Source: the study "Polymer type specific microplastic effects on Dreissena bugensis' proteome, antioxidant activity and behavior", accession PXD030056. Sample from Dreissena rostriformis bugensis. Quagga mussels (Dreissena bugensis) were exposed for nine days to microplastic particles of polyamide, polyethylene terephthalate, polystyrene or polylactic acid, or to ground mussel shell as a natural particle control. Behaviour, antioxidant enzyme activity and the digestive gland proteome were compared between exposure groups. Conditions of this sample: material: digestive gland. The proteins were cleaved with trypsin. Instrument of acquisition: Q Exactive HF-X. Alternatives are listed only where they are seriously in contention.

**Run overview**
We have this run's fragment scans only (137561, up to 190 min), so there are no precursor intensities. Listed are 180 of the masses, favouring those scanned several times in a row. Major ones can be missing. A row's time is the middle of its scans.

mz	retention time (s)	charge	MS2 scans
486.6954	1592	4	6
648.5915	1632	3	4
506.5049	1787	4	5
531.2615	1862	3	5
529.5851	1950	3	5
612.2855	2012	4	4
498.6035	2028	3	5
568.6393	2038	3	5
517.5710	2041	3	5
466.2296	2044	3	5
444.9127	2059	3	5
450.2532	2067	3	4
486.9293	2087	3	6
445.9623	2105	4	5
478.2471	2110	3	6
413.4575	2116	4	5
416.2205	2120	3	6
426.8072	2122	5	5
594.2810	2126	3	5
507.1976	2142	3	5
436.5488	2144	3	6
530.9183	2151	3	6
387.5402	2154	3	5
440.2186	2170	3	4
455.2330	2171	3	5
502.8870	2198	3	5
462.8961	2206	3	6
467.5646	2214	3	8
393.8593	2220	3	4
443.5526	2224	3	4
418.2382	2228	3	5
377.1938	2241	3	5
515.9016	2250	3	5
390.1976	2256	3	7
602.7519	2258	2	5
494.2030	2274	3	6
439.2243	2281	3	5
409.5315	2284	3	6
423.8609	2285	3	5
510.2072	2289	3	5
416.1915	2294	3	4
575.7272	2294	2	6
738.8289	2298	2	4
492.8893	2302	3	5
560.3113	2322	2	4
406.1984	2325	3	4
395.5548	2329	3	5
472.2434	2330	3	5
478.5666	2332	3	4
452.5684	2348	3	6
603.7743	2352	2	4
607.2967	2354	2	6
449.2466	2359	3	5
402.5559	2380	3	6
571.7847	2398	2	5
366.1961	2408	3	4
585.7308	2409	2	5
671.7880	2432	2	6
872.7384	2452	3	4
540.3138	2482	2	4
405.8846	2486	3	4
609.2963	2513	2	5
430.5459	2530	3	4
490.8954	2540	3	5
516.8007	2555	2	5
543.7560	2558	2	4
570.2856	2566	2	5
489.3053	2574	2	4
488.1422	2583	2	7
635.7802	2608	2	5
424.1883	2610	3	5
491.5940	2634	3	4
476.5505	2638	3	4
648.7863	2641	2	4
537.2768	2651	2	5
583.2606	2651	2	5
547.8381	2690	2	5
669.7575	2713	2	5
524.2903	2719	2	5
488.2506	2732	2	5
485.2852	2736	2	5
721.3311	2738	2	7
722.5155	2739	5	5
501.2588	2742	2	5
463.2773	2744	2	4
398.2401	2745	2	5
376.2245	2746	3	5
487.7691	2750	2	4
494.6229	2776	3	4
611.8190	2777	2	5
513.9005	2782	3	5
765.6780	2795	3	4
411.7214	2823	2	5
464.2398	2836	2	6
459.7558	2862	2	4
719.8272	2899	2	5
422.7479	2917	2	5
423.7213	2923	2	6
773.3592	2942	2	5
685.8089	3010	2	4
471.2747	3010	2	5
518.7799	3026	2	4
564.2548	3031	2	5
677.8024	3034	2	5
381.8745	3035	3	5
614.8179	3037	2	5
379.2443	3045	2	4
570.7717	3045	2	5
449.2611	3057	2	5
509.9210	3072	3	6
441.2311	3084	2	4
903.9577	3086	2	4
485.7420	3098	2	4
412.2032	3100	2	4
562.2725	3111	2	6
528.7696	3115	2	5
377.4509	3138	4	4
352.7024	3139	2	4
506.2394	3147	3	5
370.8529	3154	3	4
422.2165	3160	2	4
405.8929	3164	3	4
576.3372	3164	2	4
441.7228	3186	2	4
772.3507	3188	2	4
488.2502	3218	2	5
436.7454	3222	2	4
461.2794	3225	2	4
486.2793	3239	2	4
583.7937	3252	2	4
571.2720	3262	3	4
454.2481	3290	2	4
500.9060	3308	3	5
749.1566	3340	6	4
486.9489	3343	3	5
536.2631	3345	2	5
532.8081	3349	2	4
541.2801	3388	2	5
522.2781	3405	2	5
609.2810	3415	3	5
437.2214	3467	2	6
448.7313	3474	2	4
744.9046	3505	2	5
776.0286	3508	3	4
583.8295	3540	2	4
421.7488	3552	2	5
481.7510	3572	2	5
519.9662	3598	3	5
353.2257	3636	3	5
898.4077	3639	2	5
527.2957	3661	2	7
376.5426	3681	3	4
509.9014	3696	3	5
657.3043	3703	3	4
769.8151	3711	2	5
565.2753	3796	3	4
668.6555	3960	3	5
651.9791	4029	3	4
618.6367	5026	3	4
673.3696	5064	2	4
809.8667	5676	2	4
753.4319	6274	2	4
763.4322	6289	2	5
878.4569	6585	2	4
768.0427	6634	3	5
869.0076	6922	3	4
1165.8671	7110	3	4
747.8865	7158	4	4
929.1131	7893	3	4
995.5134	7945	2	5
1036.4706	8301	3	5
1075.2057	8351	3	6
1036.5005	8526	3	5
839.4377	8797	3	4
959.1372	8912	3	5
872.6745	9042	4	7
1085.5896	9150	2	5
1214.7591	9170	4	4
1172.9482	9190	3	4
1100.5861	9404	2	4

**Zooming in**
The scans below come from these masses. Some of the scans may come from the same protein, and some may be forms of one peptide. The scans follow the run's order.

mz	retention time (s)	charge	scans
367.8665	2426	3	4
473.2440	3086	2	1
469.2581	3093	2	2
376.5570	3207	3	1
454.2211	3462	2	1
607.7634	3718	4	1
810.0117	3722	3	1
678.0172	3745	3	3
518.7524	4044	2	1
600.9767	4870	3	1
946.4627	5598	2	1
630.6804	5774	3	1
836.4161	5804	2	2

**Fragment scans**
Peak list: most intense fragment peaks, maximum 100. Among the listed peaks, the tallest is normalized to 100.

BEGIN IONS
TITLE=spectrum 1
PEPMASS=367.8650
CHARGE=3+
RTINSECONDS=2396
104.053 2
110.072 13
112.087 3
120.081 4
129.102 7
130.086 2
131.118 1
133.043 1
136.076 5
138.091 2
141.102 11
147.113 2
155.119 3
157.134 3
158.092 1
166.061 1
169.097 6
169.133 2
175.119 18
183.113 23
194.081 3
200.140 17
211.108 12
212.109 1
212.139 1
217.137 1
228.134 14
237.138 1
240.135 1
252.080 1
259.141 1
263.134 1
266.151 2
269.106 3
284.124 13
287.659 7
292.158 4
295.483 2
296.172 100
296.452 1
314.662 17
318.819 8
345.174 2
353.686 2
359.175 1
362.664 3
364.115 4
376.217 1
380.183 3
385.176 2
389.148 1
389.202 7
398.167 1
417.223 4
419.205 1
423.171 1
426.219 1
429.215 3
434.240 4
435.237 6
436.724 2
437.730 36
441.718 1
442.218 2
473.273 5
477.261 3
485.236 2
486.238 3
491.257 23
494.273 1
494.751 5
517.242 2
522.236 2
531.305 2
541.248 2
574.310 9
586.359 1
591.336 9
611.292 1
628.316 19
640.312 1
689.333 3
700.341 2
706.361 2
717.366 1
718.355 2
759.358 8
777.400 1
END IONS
Putative IDs:
- LNPADPYRR | 99%
From: Glutathione S-transferase omega (DPMN_171246, A0A9D4E1C5, Dreissena polymorpha)
Annotated peaks:
immonium R-NH3: 112.087
immonium Y: 136.076
internal PA-CO: 141.102
y1-NH3: 158.092
internal PA: 169.097
y1: 175.119
a2: 200.140
b2-NH3: 211.108
b2: 228.134
internal PAD: 284.124
y4-NH3^2+: 287.659
y7^3+: 292.158
y4^2+: 296.172
y5-NH3^2+: 345.174
y5^2+: 353.686
y6^2+: 389.202
internal NPAD: 398.167
internal PYR: 417.223
y7-NH3^2+: 429.215
y7^2+: 437.730
y3-NH3: 477.261
y8-NH3^2+: 486.238
y8^2+: 494.751
y4-NH3: 574.310
y4: 591.336
y5-NH3: 689.333
internal PADPYR: 700.341
y5: 706.361
y6: 777.400

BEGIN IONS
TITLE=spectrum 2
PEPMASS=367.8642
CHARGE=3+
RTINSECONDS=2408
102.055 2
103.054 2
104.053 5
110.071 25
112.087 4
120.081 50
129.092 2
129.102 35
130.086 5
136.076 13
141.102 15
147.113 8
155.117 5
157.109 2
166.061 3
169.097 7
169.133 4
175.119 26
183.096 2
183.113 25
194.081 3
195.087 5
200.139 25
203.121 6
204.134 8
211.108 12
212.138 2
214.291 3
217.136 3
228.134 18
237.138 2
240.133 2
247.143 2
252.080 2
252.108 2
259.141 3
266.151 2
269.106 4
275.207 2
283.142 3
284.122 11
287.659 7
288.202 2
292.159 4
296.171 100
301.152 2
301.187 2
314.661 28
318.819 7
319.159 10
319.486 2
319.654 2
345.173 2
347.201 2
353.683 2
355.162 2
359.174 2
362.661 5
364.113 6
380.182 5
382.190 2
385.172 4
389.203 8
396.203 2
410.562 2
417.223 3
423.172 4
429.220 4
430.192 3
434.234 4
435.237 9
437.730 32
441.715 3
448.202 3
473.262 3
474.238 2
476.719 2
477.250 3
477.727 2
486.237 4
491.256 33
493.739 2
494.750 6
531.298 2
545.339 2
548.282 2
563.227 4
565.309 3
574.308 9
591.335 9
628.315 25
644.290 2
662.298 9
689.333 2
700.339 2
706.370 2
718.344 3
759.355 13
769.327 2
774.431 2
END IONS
Same precursor as scan 1 and at about the same time. Recurring here: scan 1's b2, y1, y4, y4^2+, y5^2+, y6^2+, y7^2+ and y8^2+.
Putative IDs:
- LNPADPYRR | 99%
From: Glutathione S-transferase omega (DPMN_171246, A0A9D4E1C5, Dreissena polymorpha)
Annotated peaks:
immonium R-NH3: 112.087
immonium Y: 136.076
y1-H2O: 157.109
y1: 175.119
a2: 200.139
b2-NH3: 211.108
b2: 228.134
internal NPA: 283.142
internal PAD: 284.122
y4-NH3^2+: 287.659
y4^2+: 296.171
y5-NH3^2+: 345.173
y5^2+: 353.683
y6^2+: 389.203
internal PYR: 417.223
y7-NH3^2+: 429.220
y7^2+: 437.730
y8-NH3^2+: 486.237
y8^2+: 494.750
y4-NH3: 574.308
y4: 591.335
y5-NH3: 689.333
internal PADPYR: 700.339

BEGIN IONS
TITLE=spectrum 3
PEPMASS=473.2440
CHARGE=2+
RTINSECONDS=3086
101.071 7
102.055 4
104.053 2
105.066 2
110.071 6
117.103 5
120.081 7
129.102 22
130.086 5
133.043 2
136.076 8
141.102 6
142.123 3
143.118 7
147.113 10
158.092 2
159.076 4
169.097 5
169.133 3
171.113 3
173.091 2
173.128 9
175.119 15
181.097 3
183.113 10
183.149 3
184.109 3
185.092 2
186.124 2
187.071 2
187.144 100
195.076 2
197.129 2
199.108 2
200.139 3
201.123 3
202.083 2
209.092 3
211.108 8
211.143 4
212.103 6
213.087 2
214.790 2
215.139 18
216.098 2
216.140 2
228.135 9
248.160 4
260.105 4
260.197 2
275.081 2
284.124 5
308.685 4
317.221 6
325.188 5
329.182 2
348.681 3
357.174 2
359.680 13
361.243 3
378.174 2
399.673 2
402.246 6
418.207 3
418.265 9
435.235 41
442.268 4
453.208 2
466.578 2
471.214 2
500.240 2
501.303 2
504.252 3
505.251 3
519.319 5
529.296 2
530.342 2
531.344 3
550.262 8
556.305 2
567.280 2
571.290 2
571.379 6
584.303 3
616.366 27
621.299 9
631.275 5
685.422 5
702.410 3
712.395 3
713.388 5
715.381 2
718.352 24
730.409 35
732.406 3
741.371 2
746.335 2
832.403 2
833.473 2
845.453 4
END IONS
Against scan 2, the neutral mass is about 156.10 Da lighter. Shared peaks include that scan's b2 and y1. Moved by the same mass, divided by the ion's charge: that scan's y4 to 435.235 (y3 here), y7^2+ to 359.680 (y6^2+ here).
Putative IDs:
- LNPADPYR | 95%
From: Glutathione S-transferase omega (DPMN_171246, A0A9D4E1C5, Dreissena polymorpha)
Annotated peaks:
immonium Y: 136.076
y1-NH3: 158.092
y1: 175.119
a2: 200.139
b2-NH3: 211.108
b2: 228.135
internal PAD: 284.124
b3: 325.188
y6^2+: 359.680
y3-NH3: 418.207
y3: 435.235
y4: 550.262
y5: 621.299
y6: 718.352
y7: 832.403

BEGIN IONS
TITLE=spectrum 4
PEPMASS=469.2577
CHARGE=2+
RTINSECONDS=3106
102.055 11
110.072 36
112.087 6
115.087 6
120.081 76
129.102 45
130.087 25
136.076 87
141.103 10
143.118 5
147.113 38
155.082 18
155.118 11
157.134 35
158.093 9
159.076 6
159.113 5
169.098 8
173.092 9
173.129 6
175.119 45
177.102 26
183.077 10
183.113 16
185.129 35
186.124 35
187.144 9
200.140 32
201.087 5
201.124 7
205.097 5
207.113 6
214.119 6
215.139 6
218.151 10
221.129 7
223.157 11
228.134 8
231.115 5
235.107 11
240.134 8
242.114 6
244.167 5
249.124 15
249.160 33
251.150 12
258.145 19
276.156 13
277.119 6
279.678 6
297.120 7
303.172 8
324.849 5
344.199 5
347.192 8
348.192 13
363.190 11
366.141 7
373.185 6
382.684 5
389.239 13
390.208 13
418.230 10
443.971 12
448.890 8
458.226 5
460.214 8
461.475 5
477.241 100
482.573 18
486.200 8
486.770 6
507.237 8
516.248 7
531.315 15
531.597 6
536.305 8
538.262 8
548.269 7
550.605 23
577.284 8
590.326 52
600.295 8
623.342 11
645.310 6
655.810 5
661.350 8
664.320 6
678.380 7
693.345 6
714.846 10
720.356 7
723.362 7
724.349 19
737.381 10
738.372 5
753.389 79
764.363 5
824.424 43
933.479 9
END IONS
Putative IDs: no confident match

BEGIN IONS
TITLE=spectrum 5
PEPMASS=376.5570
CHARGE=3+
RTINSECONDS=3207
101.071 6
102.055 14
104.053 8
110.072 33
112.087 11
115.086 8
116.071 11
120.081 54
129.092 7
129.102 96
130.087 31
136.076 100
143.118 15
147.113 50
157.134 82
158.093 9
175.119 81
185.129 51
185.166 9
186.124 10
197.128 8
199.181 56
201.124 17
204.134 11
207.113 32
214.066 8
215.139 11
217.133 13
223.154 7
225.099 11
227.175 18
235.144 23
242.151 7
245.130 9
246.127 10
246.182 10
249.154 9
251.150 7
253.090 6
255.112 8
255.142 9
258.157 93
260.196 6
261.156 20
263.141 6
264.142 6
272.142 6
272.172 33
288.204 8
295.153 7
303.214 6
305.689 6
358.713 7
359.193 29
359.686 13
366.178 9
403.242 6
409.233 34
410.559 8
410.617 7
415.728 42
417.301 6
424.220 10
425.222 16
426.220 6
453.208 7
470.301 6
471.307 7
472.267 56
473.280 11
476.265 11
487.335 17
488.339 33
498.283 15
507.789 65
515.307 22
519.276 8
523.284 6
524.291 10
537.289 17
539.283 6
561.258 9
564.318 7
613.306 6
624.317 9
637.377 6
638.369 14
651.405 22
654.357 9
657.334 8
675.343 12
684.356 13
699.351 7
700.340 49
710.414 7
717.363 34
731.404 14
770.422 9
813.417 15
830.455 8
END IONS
Putative IDs:
- IALISDSRPR | 99%
From: ADP-dependent glucokinase (DPMN_094521, A0A9D4R2R2, Dreissena polymorpha)
Annotated peaks:
immonium R-NH3: 112.087
a2: 157.134
y1-NH3: 158.093
y1: 175.119
b2: 185.129
y4-H2O^2+: 249.154
y2-NH3: 255.142
y4^2+: 258.157
y2: 272.172
y7^2+: 415.728
y8^2+: 472.267
y4-NH3: 498.283
y9^2+: 507.789
y4: 515.307
y5-NH3: 613.306
y6-H2O: 699.351
y6-NH3: 700.340
y6: 717.363
y7-NH3: 813.417
y7: 830.455

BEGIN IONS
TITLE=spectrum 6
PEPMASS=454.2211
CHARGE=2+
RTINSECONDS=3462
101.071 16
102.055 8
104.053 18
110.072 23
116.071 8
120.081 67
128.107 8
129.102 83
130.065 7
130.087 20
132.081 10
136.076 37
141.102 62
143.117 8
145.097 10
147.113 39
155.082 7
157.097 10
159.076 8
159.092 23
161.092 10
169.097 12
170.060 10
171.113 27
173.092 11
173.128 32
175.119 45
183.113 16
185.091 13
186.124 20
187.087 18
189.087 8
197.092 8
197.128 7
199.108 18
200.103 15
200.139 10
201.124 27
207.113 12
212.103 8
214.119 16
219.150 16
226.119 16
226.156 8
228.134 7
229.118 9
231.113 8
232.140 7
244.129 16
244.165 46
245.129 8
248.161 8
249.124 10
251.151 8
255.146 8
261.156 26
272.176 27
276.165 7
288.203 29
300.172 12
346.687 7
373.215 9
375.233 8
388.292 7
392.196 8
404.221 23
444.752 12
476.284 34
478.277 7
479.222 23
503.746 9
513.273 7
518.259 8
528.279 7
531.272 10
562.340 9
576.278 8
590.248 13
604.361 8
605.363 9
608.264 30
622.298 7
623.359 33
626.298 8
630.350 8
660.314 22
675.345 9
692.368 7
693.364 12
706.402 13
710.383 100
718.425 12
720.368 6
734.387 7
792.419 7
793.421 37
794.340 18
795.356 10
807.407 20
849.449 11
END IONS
Putative IDs:
- LWESMNK | 95%
From: Glutathione S-transferase omega (DPMN_171246, A0A9D4E1C5, Dreissena polymorpha)
Annotated peaks:
immonium E: 102.055
immonium M: 104.053
y1-H2O: 129.102
y1-NH3: 130.087
y1: 147.113
immonium W: 159.092
y4-H2O^2+: 231.113
y2-NH3: 244.129
y2: 261.156
a2: 272.176
b2: 300.172
y3: 392.196
y4: 479.222
y5: 608.264
y6: 794.340

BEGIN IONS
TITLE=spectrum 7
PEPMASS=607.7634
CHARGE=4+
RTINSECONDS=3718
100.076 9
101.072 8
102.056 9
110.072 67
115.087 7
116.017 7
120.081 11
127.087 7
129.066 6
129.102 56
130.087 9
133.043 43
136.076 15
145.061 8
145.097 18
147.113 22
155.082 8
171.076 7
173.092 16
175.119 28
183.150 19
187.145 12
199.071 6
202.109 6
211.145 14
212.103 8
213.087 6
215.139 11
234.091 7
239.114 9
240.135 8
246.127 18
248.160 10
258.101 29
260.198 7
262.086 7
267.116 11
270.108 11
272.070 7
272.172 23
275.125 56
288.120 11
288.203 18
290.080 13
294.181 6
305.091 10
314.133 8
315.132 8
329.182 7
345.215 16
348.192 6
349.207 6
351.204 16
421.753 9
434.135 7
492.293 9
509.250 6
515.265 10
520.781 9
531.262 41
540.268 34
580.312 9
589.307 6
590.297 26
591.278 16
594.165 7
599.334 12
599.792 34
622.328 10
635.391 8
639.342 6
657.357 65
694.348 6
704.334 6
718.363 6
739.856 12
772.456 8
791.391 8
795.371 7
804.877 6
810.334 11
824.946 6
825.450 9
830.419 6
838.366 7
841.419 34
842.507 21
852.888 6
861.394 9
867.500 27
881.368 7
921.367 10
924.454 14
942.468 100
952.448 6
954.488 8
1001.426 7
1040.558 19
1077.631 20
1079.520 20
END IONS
Putative IDs:
- SGC(cam)EC(cam)LNEADDHPLAHC(cam)LTTK | 99%
From: Thioredoxin-like protein 1 (DPMN_036398, A0A9D4MBF9, Dreissena polymorpha)
Annotated peaks:
immonium E: 102.056
immonium H: 110.072
y1-H2O: 129.102
y1-NH3: 130.087
immonium C(cam): 133.043
b2: 145.061
y1: 147.113
y2: 248.160
b3: 305.091
y3: 349.207
b4: 434.135
y9^2+: 520.781
y10-H2O^2+: 580.312
y10^2+: 589.307
b5: 594.165
y5: 622.328
y12^2+: 704.334
y13^2+: 739.856
y14-H2O^2+: 795.371
y7: 830.419
y15-NH3^2+: 852.888
y15^2+: 861.394
y9: 1040.558

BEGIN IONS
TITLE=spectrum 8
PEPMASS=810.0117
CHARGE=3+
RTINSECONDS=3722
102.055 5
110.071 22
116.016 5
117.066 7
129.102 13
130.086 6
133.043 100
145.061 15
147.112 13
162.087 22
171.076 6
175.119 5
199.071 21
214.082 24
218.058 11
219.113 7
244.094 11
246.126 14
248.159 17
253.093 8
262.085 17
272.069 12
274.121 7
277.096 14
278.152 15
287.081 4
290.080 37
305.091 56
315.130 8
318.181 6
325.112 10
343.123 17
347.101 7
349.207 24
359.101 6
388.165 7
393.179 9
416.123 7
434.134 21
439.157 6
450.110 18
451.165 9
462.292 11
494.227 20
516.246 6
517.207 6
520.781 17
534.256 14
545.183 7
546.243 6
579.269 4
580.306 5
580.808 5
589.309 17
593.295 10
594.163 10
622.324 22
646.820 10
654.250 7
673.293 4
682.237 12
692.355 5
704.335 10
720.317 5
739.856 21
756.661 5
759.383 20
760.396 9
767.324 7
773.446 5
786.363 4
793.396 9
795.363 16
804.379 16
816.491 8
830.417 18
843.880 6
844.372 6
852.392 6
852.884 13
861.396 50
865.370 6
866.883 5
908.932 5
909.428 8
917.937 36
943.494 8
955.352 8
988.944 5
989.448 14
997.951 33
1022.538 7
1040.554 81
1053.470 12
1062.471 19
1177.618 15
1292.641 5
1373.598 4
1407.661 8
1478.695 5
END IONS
Same neutral mass as scan 7, in a different charge state and at about the same time. Shared peaks include that scan's y5, y7, y9, y9^2+, y10^2+, y12^2+, y13^2+ and y15^2+.
Putative IDs:
- SGC(cam)EC(cam)LNEADDHPLAHC(cam)LTTK | 99%
From: Thioredoxin-like protein 1 (DPMN_036398, A0A9D4MBF9, Dreissena polymorpha)
Annotated peaks:
immonium E: 102.055
immonium H: 110.071
a2: 117.066
y1-H2O: 129.102
y1-NH3: 130.086
immonium C(cam): 133.043
b2: 145.061
y1: 147.112
internal GC(cam): 218.058
internal NE: 244.094
internal C(cam)L-CO: 246.126
y2: 248.159
internal DH: 253.093
internal C(cam)E-CO: 262.085
internal C(cam)E-H2O: 272.069
internal C(cam)L: 274.121
a3: 277.096
b3-H2O: 287.081
internal C(cam)E: 290.080
b3: 305.091
internal NEA: 315.130
internal GC(cam)E: 347.101
y3: 349.207
internal C(cam)LN: 388.165
b4-H2O: 416.123
b4: 434.134
internal ADDH: 439.157
internal C(cam)EC(cam): 450.110
y4: 462.292
internal EC(cam)LN: 517.207
y9^2+: 520.781
internal PLAHC(cam): 579.269
y10-H2O^2+: 580.306
y10-H2O^2+ 13C: 580.808
y10^2+: 589.309
b5: 594.163
y5: 622.324
y11^2+: 646.820
internal PLAHC(cam)L: 692.355
y12^2+: 704.335
y13^2+: 739.856
y6: 759.383
y14-H2O^2+: 795.363
y14^2+: 804.379
y7: 830.417
y15-H2O^2+: 852.392
y15-NH3^2+: 852.884
y15^2+: 861.396
y16-H2O^2+: 908.932
y16-NH3^2+: 909.428
y16^2+: 917.937
y8: 943.494
y17-H2O^2+: 988.944
y17-NH3^2+: 989.448
y17^2+: 997.951
y9-H2O: 1022.538
y9: 1040.554
y18-H2O^2+: 1053.470
y18^2+: 1062.471
y10: 1177.618
y11: 1292.641
y12: 1407.661
y13: 1478.695

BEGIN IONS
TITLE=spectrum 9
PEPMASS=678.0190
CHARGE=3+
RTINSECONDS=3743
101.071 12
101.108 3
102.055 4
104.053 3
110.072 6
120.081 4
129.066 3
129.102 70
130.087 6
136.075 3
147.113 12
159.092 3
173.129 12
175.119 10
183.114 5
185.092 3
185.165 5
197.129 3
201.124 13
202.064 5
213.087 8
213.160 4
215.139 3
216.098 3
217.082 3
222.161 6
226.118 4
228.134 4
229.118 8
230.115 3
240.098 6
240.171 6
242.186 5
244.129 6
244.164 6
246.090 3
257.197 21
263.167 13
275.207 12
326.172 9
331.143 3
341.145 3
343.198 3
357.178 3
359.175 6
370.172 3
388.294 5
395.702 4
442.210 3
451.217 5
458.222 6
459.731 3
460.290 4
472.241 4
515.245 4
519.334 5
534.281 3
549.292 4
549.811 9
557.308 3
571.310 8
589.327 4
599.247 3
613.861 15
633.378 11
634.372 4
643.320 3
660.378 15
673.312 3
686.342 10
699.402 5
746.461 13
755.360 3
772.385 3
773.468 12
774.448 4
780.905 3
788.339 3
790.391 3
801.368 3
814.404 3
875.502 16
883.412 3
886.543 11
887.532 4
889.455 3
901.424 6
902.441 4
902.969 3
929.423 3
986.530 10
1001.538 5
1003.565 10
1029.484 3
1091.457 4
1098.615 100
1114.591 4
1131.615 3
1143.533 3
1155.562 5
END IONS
Putative IDs: unidentified

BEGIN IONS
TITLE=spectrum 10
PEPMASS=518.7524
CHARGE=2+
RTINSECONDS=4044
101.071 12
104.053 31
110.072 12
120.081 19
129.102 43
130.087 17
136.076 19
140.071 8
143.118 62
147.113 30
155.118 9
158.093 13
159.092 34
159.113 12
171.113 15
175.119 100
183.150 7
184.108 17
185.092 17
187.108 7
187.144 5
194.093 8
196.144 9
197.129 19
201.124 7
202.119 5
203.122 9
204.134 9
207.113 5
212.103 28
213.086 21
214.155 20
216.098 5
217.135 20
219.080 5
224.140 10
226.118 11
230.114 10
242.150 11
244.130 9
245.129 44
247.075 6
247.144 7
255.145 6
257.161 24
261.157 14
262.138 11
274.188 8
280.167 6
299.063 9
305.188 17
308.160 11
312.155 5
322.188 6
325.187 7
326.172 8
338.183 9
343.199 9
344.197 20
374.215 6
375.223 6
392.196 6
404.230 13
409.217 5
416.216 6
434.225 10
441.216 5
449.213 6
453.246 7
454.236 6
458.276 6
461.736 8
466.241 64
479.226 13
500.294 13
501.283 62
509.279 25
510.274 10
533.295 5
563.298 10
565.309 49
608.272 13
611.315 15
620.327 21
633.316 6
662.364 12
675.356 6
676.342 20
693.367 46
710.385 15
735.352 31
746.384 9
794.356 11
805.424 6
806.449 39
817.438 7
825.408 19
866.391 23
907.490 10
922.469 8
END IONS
Putative IDs:
- QLWESMNK at M+1 | 90%
From: Glutathione S-transferase omega (DPMN_171246, A0A9D4E1C5, Dreissena polymorpha)
Annotated peaks:
a1: 101.071
immonium M: 104.053
y1-H2O: 129.102
y1-NH3: 130.087
y1: 147.113
immonium W: 159.092
a2: 214.155
b2-H2O: 224.140
b2: 242.150
y2-NH3: 244.130
y2: 261.157
y3: 392.196
y4: 479.226
y5: 608.272
y6: 794.356

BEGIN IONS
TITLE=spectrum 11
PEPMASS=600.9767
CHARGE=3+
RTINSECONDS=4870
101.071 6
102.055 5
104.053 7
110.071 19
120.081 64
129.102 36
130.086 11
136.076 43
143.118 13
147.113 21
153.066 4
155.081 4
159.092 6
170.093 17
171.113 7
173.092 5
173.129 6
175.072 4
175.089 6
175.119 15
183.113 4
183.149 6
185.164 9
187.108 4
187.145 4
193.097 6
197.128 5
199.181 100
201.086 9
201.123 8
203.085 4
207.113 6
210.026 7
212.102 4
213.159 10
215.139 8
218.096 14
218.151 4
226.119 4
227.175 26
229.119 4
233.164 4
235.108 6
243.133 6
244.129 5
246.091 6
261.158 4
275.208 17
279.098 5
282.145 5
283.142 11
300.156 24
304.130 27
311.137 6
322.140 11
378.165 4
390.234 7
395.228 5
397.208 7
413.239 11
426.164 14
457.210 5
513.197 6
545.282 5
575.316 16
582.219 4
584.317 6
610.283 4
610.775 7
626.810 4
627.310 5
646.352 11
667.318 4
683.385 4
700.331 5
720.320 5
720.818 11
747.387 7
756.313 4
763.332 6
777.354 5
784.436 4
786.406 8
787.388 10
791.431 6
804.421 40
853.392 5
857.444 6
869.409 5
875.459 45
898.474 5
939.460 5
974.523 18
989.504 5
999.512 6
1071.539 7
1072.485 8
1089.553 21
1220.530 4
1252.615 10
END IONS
Putative IDs:
- LISSFYDVAGTAGQDKK at M+1 | 99%
From: Glutathione S-transferase omega (DPMN_171246, A0A9D4E1C5, Dreissena polymorpha)
Annotated peaks:
immonium Q: 101.071
immonium F: 120.081
y1-H2O: 129.102
y1-NH3: 130.086
immonium Y: 136.076
internal VA-CO: 143.118
y1: 147.113
internal TA-H2O: 155.081
internal VA: 171.113
internal TA: 173.092
internal IS-CO: 173.129
internal SS: 175.072
internal IS-H2O: 183.113
y3-NH3^2+: 187.108
a2: 199.181
internal IS: 201.123
internal SF-CO: 207.113
b2: 227.175
internal SF: 235.108
internal DK: 244.129
y2: 275.208
internal YD: 279.098
internal FY-CO: 283.142
internal SSF-H2O: 304.130
internal FY: 311.137
internal SSF: 322.140
internal YDV: 378.165
y3: 390.234
internal FYD: 426.164
internal SFYD: 513.197
y11^2+: 545.282
y5: 575.316
y12^2+: 626.810
y12^2+ 13C: 627.310
y6: 646.352
y8-H2O: 786.406
y8: 804.421
y9-H2O: 857.444
y9: 875.459
y10: 974.523
y11-H2O: 1071.539
y11: 1089.553
y12: 1252.615

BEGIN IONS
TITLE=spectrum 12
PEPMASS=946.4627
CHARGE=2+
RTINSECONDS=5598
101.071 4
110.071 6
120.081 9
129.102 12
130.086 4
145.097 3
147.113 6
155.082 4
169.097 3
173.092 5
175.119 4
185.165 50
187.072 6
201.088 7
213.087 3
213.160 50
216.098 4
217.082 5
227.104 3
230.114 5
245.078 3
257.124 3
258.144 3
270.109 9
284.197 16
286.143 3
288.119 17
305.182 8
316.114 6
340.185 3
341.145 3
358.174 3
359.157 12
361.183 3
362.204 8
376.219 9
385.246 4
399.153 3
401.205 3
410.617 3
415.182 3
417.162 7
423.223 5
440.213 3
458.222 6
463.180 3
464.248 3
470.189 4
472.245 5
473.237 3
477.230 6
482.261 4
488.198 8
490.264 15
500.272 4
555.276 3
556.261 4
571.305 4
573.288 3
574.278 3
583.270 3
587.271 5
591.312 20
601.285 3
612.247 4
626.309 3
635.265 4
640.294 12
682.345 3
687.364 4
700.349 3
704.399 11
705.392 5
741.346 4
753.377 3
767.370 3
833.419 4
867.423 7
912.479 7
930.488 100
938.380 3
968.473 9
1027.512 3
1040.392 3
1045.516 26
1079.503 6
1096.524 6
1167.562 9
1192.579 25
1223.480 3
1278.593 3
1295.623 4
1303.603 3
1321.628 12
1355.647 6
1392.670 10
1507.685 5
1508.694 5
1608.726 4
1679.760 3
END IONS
Putative IDs:
- VIATDAEFDPELTNAGTK | 99%
From: Thioredoxin-like protein 1 (DPMN_036398, A0A9D4MBF9, Dreissena polymorpha)
Annotated peaks:
immonium F: 120.081
y1-H2O: 129.102
y1-NH3: 130.086
internal AT-CO: 145.097
y1: 147.113
internal AT-H2O: 155.082
internal AT: 173.092
a2: 185.165
internal DA: 187.072
internal AE: 201.088
internal DP: 213.087
b2: 213.160
internal TN: 216.098
internal TD: 217.082
internal PE: 227.104
internal AGT: 230.114
internal ATD-H2O: 270.109
b3: 284.197
internal ATD: 288.119
y3: 305.182
internal DAE: 316.114
internal PEL: 340.185
internal ATDA: 359.157
y4: 376.219
b4: 385.246
internal IATD: 401.205
internal TDAE: 417.162
internal ELTN: 458.222
internal DAEF: 463.180
y5-H2O: 472.245
y5-NH3: 473.237
b5-H2O: 482.261
y5: 490.264
b5: 500.272
internal PELTN: 555.276
b6: 571.305
y6-H2O: 573.288
y6-NH3: 574.278
y6: 591.312
b7-H2O: 682.345
y7-NH3: 687.364
b7: 700.349
y7: 704.399
y9-H2O: 912.479
y9: 930.488
y10-H2O: 1027.512
y10: 1045.516
y11: 1192.579
y12-H2O: 1303.603
y12: 1321.628
y13: 1392.670
y14: 1507.685
y14 13C: 1508.694
y15: 1608.726
y16: 1679.760

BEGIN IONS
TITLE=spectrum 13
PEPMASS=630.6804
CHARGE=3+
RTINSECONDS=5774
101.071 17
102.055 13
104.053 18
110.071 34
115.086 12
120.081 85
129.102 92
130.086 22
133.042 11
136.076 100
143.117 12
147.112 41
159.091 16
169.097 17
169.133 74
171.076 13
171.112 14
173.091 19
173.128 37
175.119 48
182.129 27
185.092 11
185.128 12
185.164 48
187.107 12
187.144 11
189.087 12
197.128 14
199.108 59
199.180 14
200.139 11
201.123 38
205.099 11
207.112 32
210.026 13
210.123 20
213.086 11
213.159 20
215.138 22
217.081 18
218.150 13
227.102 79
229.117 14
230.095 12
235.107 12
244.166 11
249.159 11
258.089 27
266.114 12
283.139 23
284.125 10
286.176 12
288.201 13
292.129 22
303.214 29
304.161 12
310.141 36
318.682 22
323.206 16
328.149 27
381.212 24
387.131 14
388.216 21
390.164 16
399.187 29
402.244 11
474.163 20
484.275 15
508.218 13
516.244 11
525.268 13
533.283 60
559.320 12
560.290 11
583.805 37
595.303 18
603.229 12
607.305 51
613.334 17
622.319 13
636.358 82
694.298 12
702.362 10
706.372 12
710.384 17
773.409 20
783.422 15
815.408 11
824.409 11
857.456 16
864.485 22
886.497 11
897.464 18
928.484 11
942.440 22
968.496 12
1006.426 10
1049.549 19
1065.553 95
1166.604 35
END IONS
Putative IDs:
- IVPETAITPANFPHLNR | 99%
From: Glutathione S-transferase omega (DPMN_171246, A0A9D4E1C5, Dreissena polymorpha)
Annotated peaks:
immonium E: 102.055
immonium H: 110.071
immonium F: 120.081
y1: 175.119
a2: 185.164
b2: 213.159
internal PAN: 283.139
internal TAI: 286.176
internal PET-H2O: 310.141
y5^2+: 318.682
internal PET: 328.149
internal PETA: 399.187
y3: 402.244
y9^2+: 533.283
y10^2+: 583.805
y5: 636.358
y6: 783.422
y7: 897.464
y8: 968.496
y9: 1065.553
y10: 1166.604

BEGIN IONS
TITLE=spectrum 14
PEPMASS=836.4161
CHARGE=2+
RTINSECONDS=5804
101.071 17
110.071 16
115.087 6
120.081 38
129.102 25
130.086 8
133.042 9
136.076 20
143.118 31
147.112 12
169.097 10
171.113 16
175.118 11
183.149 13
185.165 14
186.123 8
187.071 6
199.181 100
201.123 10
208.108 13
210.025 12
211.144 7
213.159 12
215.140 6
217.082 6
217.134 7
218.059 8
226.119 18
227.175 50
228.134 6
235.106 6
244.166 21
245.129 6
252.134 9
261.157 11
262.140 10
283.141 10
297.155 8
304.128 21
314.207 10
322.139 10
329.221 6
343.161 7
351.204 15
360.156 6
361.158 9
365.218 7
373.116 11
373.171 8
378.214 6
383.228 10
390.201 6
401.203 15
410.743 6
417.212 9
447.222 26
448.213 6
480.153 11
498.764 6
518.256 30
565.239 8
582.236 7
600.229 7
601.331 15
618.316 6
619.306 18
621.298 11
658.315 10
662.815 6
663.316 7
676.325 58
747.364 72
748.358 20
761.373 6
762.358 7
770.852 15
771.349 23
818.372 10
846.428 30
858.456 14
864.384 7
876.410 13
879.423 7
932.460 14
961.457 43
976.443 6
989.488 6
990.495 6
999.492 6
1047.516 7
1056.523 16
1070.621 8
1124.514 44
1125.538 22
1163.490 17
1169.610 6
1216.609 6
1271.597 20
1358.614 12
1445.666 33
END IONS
Putative IDs:
- LISSFYDVAGTAGQDK | 99%
From: Glutathione S-transferase omega (DPMN_171246, A0A9D4E1C5, Dreissena polymorpha)
Annotated peaks:
immonium Q: 101.071
immonium F: 120.081
y1-H2O: 129.102
y1-NH3: 130.086
immonium Y: 136.076
internal VA-CO: 143.118
y1: 147.112
internal VA: 171.113
a2: 199.181
internal IS: 201.123
b2: 227.175
internal VAG: 228.134
internal SF: 235.106
y2: 262.140
internal SSF-H2O: 304.128
b3: 314.207
internal SSF: 322.139
internal DVAG: 343.161
y3-NH3: 373.171
b4-H2O: 383.228
y3: 390.201
y4: 447.222
y5: 518.256
y6: 619.306
y7-H2O: 658.315
y7: 676.325
y8: 747.364
y15-NH3^2+: 771.349
y9: 846.428
y10: 961.457
y11: 1124.514
y12: 1271.597
y13: 1358.614
y14: 1445.666

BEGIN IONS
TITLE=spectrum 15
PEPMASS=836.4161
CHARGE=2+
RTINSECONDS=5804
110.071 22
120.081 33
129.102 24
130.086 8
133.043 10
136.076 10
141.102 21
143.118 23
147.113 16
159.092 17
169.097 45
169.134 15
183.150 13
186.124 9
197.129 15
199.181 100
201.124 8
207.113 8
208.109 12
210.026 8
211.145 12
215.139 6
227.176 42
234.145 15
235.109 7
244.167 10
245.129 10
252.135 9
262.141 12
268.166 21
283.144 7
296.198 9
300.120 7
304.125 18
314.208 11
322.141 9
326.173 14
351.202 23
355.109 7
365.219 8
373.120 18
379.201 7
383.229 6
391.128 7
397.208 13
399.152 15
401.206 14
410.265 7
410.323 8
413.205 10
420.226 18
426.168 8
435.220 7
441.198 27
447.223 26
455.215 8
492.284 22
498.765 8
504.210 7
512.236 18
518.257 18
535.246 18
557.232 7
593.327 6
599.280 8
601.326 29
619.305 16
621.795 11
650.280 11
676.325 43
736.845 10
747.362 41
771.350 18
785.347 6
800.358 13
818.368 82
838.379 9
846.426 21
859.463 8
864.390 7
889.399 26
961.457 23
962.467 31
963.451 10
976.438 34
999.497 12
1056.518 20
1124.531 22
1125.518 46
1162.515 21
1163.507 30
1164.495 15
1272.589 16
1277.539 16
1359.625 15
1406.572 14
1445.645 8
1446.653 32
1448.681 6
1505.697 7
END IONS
Same precursor as scan 14 and at about the same time. The peaks in common include that scan's y5, y6, y7, y8, y9, y10, y11 and y14.
Putative IDs:
- LISSFYDVAGTAGQDK | 99%
From: Glutathione S-transferase omega (DPMN_171246, A0A9D4E1C5, Dreissena polymorpha)
Annotated peaks:
immonium F: 120.081
y1-H2O: 129.102
y1-NH3: 130.086
immonium Y: 136.076
y1: 147.113
a2: 199.181
b2: 227.176
y2: 262.141
b3-H2O: 296.198
b3: 314.208
internal SSF: 322.141
b4-H2O: 383.229
internal FYD: 426.168
y4: 447.223
y5: 518.257
y6: 619.305
y7: 676.325
y8: 747.362
y9: 846.426
y10: 961.457
y11: 1124.531
y14: 1445.645

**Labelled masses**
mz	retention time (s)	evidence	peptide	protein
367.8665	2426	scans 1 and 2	LNPADPYRR	Glutathione S-transferase omega (A0A9D4E1C5)
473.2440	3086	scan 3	LNPADPYR	Glutathione S-transferase omega (A0A9D4E1C5)
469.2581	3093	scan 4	unknown	-
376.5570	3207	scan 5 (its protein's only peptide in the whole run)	IALISDSRPR	ADP-dependent glucokinase (A0A9D4R2R2) (rests on one peptide)
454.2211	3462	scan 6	LWESMNK	Glutathione S-transferase omega (A0A9D4E1C5)
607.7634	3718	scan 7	SGC(cam)EC(cam)LNEADDHPLAHC(cam)LTTK	Thioredoxin-like protein 1 (A0A9D4MBF9)
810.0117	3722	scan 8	SGC(cam)EC(cam)LNEADDHPLAHC(cam)LTTK	Thioredoxin-like protein 1 (A0A9D4MBF9)
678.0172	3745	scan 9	unknown	-
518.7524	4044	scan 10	QLWESMNK at M+1	Glutathione S-transferase omega (A0A9D4E1C5)
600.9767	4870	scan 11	LISSFYDVAGTAGQDKK at M+1	Glutathione S-transferase omega (A0A9D4E1C5)
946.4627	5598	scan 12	VIATDAEFDPELTNAGTK	Thioredoxin-like protein 1 (A0A9D4MBF9)
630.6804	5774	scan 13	IVPETAITPANFPHLNR	Glutathione S-transferase omega (A0A9D4E1C5)
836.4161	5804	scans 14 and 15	LISSFYDVAGTAGQDK	Glutathione S-transferase omega (A0A9D4E1C5)

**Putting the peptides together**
- Scans 1, 2, 3, 6, 10, 11, 13, 14 and 15: 7 peptides of Glutathione S-transferase omega (DPMN_171246, A0A9D4E1C5, Dreissena polymorpha). These scans cover residues 133-141, 146-170 and 220-236 of its 282 residues.
- Scans 7, 8 and 12: 2 peptides of Thioredoxin-like protein 1 (DPMN_036398, A0A9D4MBF9, Dreissena polymorpha). These scans cover residues 7-24 and 134-154 of its 289 residues.